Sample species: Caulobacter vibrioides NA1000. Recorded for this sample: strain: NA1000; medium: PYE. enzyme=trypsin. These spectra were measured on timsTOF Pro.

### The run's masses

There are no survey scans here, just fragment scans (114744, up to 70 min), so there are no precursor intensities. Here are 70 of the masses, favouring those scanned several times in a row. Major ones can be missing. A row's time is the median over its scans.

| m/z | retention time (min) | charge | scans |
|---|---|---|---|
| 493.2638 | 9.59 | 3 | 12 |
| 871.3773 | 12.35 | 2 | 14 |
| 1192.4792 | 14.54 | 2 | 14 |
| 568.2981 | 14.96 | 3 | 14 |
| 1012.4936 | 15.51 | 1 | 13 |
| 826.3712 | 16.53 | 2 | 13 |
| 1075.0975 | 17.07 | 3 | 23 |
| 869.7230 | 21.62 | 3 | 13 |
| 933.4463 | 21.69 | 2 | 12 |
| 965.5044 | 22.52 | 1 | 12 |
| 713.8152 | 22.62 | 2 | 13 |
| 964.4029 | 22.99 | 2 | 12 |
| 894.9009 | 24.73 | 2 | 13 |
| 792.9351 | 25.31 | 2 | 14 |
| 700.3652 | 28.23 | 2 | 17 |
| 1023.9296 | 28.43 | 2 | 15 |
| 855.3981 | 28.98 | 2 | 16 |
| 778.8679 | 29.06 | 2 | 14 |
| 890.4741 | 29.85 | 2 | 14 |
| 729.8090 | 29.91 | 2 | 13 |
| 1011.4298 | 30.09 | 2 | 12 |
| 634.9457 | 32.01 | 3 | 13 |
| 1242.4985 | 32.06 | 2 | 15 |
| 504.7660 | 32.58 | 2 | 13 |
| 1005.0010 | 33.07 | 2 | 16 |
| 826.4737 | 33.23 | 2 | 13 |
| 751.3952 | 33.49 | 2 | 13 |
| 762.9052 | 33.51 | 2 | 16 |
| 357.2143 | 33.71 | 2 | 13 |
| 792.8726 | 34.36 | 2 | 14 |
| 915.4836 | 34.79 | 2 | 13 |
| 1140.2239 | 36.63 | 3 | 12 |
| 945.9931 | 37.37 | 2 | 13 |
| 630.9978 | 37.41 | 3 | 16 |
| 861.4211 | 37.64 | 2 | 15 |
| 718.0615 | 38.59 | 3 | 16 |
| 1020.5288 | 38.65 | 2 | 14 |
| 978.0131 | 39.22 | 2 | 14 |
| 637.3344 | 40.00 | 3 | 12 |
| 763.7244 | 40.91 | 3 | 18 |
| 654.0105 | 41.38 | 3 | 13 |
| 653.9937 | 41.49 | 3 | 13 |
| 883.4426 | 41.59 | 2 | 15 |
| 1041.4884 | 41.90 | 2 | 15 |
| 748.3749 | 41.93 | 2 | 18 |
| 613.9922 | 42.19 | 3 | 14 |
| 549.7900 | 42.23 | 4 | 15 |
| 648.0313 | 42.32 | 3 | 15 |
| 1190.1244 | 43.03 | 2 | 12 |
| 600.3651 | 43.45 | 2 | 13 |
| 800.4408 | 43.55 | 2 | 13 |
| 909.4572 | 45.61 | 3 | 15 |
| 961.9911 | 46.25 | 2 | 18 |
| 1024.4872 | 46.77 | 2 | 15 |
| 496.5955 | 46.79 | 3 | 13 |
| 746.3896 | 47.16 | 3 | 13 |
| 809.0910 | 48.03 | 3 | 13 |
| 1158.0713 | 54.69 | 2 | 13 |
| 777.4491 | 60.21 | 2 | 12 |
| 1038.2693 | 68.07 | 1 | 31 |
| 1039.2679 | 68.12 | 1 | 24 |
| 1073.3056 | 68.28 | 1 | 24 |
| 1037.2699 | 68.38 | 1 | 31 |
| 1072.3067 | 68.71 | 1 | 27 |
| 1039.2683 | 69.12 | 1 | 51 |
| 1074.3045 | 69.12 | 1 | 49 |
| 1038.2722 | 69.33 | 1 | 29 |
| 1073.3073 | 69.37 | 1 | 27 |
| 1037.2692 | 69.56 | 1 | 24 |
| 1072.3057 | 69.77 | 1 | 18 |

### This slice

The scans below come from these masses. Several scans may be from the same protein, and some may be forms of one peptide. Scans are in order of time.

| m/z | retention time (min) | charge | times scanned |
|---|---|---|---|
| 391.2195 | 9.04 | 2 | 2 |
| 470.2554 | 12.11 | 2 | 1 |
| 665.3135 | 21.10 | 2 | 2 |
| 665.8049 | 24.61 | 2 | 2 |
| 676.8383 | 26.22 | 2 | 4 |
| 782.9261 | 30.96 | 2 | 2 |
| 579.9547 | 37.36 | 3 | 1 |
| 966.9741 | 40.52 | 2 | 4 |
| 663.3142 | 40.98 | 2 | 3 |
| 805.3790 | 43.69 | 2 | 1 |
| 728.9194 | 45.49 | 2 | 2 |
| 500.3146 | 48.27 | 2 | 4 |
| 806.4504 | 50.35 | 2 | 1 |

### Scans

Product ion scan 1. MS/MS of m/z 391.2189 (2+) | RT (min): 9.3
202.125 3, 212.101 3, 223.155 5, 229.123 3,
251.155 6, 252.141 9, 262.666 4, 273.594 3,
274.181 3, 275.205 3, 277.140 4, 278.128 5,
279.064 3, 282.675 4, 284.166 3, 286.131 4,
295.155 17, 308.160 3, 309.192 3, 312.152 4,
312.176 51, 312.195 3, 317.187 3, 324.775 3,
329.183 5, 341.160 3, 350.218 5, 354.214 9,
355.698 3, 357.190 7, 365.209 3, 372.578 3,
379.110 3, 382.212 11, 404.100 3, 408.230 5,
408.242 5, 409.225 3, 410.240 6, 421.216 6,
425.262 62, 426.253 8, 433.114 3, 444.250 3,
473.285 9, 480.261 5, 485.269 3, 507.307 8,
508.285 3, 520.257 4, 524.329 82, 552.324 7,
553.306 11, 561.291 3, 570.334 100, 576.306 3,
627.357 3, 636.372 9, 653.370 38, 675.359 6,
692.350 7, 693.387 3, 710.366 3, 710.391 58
Putative peptide: AGEVIHR, fairly high
Peak labels:
m/z 262.666: y4(2+)
m/z 312.176: y2
m/z 350.218: int. VIH
m/z 355.698: y6(2+)
m/z 382.212: p-H2O(2+)
m/z 408.230: y3-NH3
m/z 425.262: y3
m/z 507.307: y4-NH3
m/z 524.329: y4
m/z 653.370: y5
m/z 710.391: y6

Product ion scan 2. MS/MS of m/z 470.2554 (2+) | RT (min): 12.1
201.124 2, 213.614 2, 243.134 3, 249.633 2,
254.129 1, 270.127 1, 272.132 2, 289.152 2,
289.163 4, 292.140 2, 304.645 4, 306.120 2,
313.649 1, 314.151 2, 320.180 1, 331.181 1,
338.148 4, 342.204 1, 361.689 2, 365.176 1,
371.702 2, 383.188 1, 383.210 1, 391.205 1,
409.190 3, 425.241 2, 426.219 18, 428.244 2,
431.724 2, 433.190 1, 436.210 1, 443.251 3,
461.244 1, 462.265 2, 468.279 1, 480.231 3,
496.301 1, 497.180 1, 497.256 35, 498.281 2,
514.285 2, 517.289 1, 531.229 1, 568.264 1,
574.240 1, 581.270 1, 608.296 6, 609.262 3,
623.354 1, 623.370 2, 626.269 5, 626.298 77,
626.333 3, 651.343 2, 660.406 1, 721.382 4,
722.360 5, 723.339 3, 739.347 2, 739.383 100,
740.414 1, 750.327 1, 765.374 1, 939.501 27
Putative peptide: SIIEAHGGR, high
Peak labels:
m/z 201.124: b2
m/z 213.614: y4(2+)
m/z 243.134: int. IE
m/z 272.132: y3-NH3
m/z 289.163: y3
m/z 304.645: y6-H2O(2+)
m/z 313.649: y6(2+)
m/z 409.190: y4-NH3
m/z 425.241: b4-H2O
m/z 426.219: y4
m/z 443.251: b4
m/z 461.244: p-H2O(2+)
m/z 480.231: y5-NH3
m/z 497.256: y5
m/z 514.285: b5
m/z 608.296: y6-H2O
m/z 609.262: y6-NH3
m/z 626.298: y6
m/z 651.343: b6
m/z 721.382: y7-H2O
m/z 722.360: y7-NH3
m/z 739.383: y7
m/z 939.501: p

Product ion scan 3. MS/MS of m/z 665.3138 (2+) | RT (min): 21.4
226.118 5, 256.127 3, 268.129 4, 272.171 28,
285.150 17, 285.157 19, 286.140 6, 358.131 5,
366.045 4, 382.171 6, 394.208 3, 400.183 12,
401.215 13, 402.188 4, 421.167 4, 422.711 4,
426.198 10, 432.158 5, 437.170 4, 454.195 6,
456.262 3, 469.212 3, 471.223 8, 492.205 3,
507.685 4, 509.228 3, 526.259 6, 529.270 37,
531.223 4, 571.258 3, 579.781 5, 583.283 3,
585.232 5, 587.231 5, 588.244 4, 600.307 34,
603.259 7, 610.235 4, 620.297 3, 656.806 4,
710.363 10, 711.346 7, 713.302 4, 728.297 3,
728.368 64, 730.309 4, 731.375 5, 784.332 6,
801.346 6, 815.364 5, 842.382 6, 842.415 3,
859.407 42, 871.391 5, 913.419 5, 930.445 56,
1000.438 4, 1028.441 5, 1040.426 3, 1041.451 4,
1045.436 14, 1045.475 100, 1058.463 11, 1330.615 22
Putative peptide: NGIDAMQAQEPR, high
Peak labels:
m/z 268.129: b3-NH3
m/z 272.171: y2
m/z 285.157: b3
m/z 286.140: int. GID
m/z 382.171: b4-H2O
m/z 400.183: b4
m/z 401.215: y3
m/z 426.198: int. AQEP
m/z 454.195: b5-NH3
m/z 471.223: b5
m/z 529.270: y4
m/z 571.258: y10-NH3(2+)
m/z 579.781: y10(2+)
m/z 583.283: y5-NH3
m/z 585.232: b6-NH3
m/z 600.307: y5
m/z 656.806: p-NH3(2+)
m/z 710.363: y6-H2O
m/z 711.346: y6-NH3
m/z 713.302: b7-NH3
m/z 728.368: y6
m/z 730.309: b7
m/z 784.332: b8-NH3
m/z 801.346: b8
m/z 842.382: y7-NH3
m/z 859.407: y7
m/z 913.419: y8-NH3
m/z 930.445: y8
m/z 1028.441: y9-NH3
m/z 1040.426: b10-H2O
m/z 1041.451: b10-NH3
m/z 1045.475: y9
m/z 1058.463: b10

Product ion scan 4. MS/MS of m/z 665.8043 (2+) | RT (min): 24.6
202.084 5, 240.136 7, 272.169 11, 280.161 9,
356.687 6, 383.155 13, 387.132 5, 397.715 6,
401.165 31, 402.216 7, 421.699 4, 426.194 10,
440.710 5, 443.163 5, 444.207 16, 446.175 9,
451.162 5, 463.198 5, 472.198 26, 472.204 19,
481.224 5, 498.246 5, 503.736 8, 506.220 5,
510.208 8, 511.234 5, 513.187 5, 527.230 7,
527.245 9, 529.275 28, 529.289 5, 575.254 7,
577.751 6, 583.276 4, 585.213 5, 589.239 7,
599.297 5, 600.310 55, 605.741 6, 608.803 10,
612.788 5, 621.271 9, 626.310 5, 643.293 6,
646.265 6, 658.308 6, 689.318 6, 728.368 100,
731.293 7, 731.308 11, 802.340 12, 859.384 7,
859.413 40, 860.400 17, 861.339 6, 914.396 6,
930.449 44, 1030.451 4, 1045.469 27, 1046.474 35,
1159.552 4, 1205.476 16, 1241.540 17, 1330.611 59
Relative to scan 3, this peptide measures about 0.98 Da heavier. Recurring here: scan 3's y2, y4, y5, y6, y7, y8 and y9. Shifted by that mass: scan 3's b4 to 401.165, b5 to 472.204, b8 to 802.340.
Putative peptide: N[Deamidated]GIDAMQAQEPR, fairly high
Peak labels:
m/z 272.169: y2
m/z 383.155: b4-H2O
m/z 401.165: b4
m/z 421.699: y7-NH3(2+)
m/z 444.207: a5
m/z 472.204: b5
m/z 529.275: y4
m/z 583.276: y5-NH3
m/z 599.297: y11-H2O(2+)
m/z 600.310: y5
m/z 728.368: y6
m/z 731.308: b7
m/z 802.340: b8
m/z 859.413: y7
m/z 930.449: y8
m/z 1045.469: y9
m/z 1330.611: p

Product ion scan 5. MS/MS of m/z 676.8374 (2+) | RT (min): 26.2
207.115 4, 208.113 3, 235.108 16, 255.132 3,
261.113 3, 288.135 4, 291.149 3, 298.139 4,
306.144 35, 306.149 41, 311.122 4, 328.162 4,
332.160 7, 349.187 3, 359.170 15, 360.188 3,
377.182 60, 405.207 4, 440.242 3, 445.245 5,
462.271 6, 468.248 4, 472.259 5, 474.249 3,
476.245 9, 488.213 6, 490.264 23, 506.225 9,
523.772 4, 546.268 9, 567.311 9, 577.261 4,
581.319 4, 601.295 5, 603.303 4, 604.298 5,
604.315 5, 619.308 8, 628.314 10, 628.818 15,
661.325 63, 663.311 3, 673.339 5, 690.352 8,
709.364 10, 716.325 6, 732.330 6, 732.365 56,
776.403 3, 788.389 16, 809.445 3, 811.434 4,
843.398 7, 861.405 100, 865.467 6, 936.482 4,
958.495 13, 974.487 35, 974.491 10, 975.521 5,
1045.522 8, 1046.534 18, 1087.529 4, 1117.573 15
Putative peptide: AGIM[Oxidation]TSFSPAAQR, low
Peak labels:
m/z 445.245: y4
m/z 577.261: b6
m/z 604.298: y11-NH3(2+)
m/z 776.403: y7
Probable co-eluting peptide: SFAAIEAGQAETR/2 at m/z 675.83, with b2 235.108, b3 306.144, b4 377.182, y3 405.207, y4 476.245, b5 490.264, b6 619.308, y6 661.325, y7 732.365, y8 861.405, y9 974.491, y10 1045.522

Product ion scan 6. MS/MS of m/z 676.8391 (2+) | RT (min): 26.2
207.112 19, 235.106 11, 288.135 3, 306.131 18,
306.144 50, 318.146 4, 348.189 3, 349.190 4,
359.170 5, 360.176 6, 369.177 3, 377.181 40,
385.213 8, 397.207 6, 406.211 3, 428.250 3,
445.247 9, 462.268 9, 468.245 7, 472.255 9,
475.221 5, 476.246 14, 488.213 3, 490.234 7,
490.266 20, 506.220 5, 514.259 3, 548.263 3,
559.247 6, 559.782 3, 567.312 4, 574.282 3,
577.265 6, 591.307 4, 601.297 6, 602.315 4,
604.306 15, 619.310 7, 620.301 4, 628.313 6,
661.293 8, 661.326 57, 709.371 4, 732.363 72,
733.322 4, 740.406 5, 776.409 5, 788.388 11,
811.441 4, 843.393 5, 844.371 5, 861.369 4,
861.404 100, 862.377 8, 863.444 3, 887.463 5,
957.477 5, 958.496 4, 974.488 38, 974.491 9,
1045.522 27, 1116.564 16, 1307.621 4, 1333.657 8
Putative peptide: AGIM[Oxidation]TSFSPAAQR, low; else GGVYINSPLM[Oxidation]ER selected as M+1, very low
More than one peptide fits the precursor and some of the fragments.
Peak labels, assuming the first:
m/z 445.247: y4
m/z 490.234: b5
m/z 559.247: b6-H2O
m/z 577.265: b6
m/z 776.409: y7
m/z 863.444: y8
Probable co-eluting peptide: SFAAIEAGQAETR/2 at m/z 675.83, with b2 235.106, b3 306.144, b4 377.181, y4 476.246, b5 490.266, y5 604.306, b6 619.310, y6 661.326, y7 732.363, y8 861.404, y9 974.491, y10 1045.522, y11 1116.564

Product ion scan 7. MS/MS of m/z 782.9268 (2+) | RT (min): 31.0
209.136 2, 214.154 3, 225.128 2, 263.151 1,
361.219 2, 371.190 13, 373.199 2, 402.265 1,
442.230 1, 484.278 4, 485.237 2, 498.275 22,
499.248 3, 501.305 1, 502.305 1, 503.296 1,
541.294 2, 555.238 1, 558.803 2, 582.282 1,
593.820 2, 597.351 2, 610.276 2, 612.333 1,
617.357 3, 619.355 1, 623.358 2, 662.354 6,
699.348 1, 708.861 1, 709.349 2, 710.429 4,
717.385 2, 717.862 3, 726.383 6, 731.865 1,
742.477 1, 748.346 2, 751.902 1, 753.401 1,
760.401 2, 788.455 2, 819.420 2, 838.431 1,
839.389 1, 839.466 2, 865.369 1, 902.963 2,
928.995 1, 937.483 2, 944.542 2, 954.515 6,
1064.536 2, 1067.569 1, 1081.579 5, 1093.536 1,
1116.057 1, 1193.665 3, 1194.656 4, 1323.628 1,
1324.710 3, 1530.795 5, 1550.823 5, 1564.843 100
Putative peptide: LQELQNELVHVSR, high
Peak labels:
m/z 214.154: a2
m/z 361.219: y3
m/z 371.190: b3
m/z 484.278: b4
m/z 485.237: int. ELQN
m/z 498.275: y4
m/z 499.248: int. QELQ
m/z 541.294: y9(2+)
m/z 593.820: b10-H2O(2+)
m/z 597.351: y5
m/z 612.333: b5
m/z 662.354: y11(2+)
m/z 709.349: b6-NH3
m/z 710.429: y6
m/z 717.385: y12-H2O(2+)
m/z 717.862: y12-NH3(2+)
m/z 726.383: b6
m/z 839.466: y7
m/z 1064.536: y9-NH3
m/z 1067.569: b9
m/z 1081.579: y9
m/z 1194.656: y10
m/z 1564.843: p

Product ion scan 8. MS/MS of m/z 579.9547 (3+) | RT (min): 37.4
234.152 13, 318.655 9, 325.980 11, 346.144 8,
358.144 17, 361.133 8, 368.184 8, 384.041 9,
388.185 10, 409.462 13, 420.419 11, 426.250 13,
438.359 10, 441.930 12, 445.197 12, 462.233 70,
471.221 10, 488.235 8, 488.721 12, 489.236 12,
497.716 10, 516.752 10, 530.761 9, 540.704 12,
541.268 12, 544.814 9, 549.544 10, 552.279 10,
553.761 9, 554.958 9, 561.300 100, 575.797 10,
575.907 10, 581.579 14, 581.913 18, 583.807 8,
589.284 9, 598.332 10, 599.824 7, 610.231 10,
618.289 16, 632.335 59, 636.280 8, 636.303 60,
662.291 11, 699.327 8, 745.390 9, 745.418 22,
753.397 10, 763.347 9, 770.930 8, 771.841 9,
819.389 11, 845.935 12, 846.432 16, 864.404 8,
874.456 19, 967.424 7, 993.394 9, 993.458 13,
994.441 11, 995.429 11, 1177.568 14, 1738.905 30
Putative peptide: KDGSTFPMELAVGETR, high
Peak labels:
m/z 318.655: b6(2+)
m/z 358.144: int. PME
m/z 388.185: b4
m/z 445.197: y4-NH3
m/z 462.233: y4
m/z 471.221: b5-H2O
m/z 489.236: b5
m/z 553.761: b10(2+)
m/z 561.300: y5
m/z 589.284: b11(2+)
m/z 618.289: b6-H2O
m/z 632.335: y6
m/z 636.303: b6
m/z 745.418: y7
m/z 864.404: b8
m/z 874.456: y8
m/z 1177.568: b11

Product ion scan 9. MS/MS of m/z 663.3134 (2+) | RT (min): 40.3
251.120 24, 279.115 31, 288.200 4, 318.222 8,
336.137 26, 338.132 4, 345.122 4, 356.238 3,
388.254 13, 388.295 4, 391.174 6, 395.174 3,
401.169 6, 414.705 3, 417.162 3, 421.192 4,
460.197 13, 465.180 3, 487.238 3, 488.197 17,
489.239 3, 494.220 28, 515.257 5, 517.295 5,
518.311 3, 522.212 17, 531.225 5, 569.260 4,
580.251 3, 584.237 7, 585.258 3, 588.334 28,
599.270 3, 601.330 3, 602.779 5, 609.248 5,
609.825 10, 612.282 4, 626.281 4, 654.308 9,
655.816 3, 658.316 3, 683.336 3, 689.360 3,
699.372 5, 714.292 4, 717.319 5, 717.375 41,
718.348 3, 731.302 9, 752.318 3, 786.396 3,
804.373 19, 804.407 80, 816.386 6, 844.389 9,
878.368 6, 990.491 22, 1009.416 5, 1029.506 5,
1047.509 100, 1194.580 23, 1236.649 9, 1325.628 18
Putative peptide: MFGWSEAEAIGK, high
Peak labels:
m/z 251.120: a2
m/z 279.115: b2
m/z 336.137: b3
m/z 388.254: y4
m/z 391.174: int. FGW
m/z 417.162: int. SEAE
m/z 487.238: y9-NH3(2+)
m/z 494.220: a4
m/z 515.257: y10-H2O(2+)
m/z 517.295: y5
m/z 522.212: b4
m/z 588.334: y6
m/z 609.248: b5
m/z 654.308: p-H2O(2+)
m/z 699.372: y7-H2O
m/z 717.375: y7
m/z 786.396: y8-H2O
m/z 804.407: y8
m/z 990.491: y9
m/z 1029.506: y10-H2O
m/z 1047.509: y10
m/z 1194.580: y11

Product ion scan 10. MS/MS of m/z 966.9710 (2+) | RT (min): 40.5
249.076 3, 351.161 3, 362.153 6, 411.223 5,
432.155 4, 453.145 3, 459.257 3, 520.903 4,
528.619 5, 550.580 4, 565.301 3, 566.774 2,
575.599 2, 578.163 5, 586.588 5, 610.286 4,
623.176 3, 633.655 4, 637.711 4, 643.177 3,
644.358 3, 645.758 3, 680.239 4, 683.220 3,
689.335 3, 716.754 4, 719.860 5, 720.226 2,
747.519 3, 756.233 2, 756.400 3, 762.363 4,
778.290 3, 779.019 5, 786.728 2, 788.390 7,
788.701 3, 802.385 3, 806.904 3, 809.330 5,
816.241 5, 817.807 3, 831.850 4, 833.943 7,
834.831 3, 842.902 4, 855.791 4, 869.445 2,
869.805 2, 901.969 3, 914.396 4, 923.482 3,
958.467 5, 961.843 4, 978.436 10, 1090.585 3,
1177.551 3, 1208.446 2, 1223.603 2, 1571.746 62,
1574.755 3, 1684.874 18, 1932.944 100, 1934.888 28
Putative peptide: FTLPPAESLAGEKETIDD, fairly high
Peak labels:
m/z 249.076: y2
m/z 362.153: y3
m/z 459.257: b4
m/z 689.335: y13(2+)
m/z 756.400: b7
m/z 833.943: b16-H2O(2+)
m/z 842.902: y16(2+)
m/z 958.467: p-NH3(2+)
m/z 1177.551: y11
m/z 1571.746: y15
m/z 1684.874: b16
m/z 1932.944: p

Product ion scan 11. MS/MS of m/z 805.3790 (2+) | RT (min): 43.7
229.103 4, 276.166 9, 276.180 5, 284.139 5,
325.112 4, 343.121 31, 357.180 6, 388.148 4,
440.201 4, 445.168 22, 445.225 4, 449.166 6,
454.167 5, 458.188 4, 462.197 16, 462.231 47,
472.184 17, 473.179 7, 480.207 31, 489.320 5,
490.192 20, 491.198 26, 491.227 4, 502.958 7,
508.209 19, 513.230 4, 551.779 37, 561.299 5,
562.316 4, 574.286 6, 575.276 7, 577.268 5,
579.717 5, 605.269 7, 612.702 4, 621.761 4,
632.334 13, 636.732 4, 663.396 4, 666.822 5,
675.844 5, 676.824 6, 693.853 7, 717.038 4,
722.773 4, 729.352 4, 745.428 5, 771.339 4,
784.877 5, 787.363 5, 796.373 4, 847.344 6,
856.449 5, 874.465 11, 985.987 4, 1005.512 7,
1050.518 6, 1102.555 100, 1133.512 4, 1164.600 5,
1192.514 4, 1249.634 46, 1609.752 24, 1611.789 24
Relative to scan 8, this peptide measures about 128.10 Da lighter. Recurring here: scan 8's y4, y5, y6, y7 and y8. Moved by the same mass: that scan's b6 to 508.209 (b5 here).
Putative peptide: DGSTFPMELAVGETR, high
Peak labels:
m/z 276.166: y2
m/z 343.121: b4-H2O
m/z 357.180: int. AVGE
m/z 462.231: y4
m/z 480.207: a5
m/z 490.192: b5-H2O
m/z 508.209: b5
m/z 551.779: y10(2+)
m/z 561.299: y5
m/z 632.334: y6
m/z 666.822: y12-H2O(2+)
m/z 675.844: y12(2+)
m/z 745.428: y7
m/z 796.373: p-H2O(2+)
m/z 847.344: b8-H2O
m/z 856.449: y8-H2O
m/z 874.465: y8
m/z 1005.512: y9
m/z 1102.555: y10
m/z 1249.634: y11
m/z 1609.752: p

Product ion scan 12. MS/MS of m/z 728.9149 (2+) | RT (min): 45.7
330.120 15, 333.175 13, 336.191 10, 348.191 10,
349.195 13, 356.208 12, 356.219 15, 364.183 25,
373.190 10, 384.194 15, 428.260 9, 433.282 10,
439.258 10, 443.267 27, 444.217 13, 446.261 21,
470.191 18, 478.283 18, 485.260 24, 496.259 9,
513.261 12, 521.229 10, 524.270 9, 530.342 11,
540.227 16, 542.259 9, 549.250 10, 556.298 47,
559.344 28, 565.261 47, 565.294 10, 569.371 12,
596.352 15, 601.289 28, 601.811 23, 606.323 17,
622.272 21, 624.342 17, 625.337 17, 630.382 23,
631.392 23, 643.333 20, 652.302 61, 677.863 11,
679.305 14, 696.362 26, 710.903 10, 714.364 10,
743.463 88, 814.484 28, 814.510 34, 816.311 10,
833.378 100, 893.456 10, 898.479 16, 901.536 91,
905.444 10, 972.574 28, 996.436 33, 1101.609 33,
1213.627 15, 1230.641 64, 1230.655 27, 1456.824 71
Putative peptide: LIEEASALALIGEK, high
Peak labels:
m/z 333.175: y3
m/z 356.219: b3
m/z 446.261: y4
m/z 478.283: y10-NH3(2+)
m/z 485.260: b4
m/z 556.298: b5
m/z 559.344: y5
m/z 630.382: y6
m/z 643.333: b6
m/z 696.362: b7-H2O
m/z 714.364: b7
m/z 743.463: y7
m/z 814.510: y8
m/z 898.479: b9
m/z 901.536: y9
m/z 972.574: y10
m/z 1101.609: y11
m/z 1213.627: y12-NH3
m/z 1230.655: y12
m/z 1456.824: p

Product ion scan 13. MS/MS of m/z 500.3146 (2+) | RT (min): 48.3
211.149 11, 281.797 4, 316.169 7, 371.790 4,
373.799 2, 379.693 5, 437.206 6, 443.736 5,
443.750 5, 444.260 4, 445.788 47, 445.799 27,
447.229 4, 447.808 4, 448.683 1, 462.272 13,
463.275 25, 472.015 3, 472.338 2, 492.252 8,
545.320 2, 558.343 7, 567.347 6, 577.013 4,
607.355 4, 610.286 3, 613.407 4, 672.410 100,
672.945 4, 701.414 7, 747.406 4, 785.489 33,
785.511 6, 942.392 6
Putative peptide: TIIPLPFAK, fairly high
Peak labels:
m/z 444.260: y4-H2O
m/z 462.272: y4
m/z 672.410: y6
m/z 785.489: y7

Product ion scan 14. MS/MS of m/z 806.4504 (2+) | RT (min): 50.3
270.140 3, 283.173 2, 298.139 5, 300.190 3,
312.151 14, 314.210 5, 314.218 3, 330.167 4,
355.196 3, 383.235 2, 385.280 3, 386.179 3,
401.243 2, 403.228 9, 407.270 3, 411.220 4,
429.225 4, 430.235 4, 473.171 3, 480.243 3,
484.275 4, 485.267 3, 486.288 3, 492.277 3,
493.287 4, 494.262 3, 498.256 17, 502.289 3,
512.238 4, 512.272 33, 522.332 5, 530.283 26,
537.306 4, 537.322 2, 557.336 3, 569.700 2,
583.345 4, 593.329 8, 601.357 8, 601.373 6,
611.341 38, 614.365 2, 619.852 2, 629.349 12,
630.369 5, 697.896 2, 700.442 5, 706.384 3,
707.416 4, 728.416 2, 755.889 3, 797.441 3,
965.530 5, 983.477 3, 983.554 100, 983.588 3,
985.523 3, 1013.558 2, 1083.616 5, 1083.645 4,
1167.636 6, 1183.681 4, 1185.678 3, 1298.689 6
Putative peptide: SILDTVPDAVVVIDR, high
Peak labels:
m/z 314.210: b3
m/z 330.167: int. LDT
m/z 403.228: y3
m/z 411.220: b4-H2O
m/z 485.267: y4-NH3
m/z 492.277: y9(2+)
m/z 502.289: y4
m/z 512.272: b5-H2O
m/z 530.283: b5
m/z 583.345: y5-H2O
m/z 601.357: a6
m/z 601.373: y5
m/z 611.341: b6-H2O
m/z 629.349: b6
m/z 700.442: y6
m/z 706.384: y13(2+)
m/z 797.441: p-H2O(2+)
m/z 965.530: y9-H2O
m/z 983.554: y9
m/z 1183.681: y11
m/z 1298.689: y12

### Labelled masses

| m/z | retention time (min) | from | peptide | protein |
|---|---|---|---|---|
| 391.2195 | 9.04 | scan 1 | AGEVIHR | fixL |
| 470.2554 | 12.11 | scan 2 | SIIEAHGGR | fixL |
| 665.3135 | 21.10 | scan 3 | NGIDAMQAQEPR | fixL |
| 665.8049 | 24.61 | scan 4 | N[Deamidated]GIDAMQAQEPR | fixL |
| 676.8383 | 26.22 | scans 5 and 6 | AGIM[Oxidation]TSFSPAAQR (only a guess) | fixL, if the peptide is right |
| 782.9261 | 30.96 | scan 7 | LQELQNELVHVSR | fixL |
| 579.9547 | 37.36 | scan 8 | KDGSTFPMELAVGETR | fixL |
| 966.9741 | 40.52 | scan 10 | FTLPPAESLAGEKETIDD | fixL |
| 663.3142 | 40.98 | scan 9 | MFGWSEAEAIGK | fixL |
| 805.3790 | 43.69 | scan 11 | DGSTFPMELAVGETR | fixL |
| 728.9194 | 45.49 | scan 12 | LIEEASALALIGEK | fixL |
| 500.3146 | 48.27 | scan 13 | TIIPLPFAK | Lysophospholipid acyltransferase (A0A0H3C491) |
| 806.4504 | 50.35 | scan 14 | SILDTVPDAVVVIDR | fixL |

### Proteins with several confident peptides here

- Scans 1, 2, 3, 4, 7, 8, 9, 10, 11, 12 and 14: 10 peptides of Sensor protein FixL (fixL, A0A0H3C7U2). These scans cover residues 127-141, 155-166, 207-222, 245-257, 315-321, 341-354, 388-399, 455-463 and 478-495 of its 495 residues. Scans 5 and 6 may belong here too.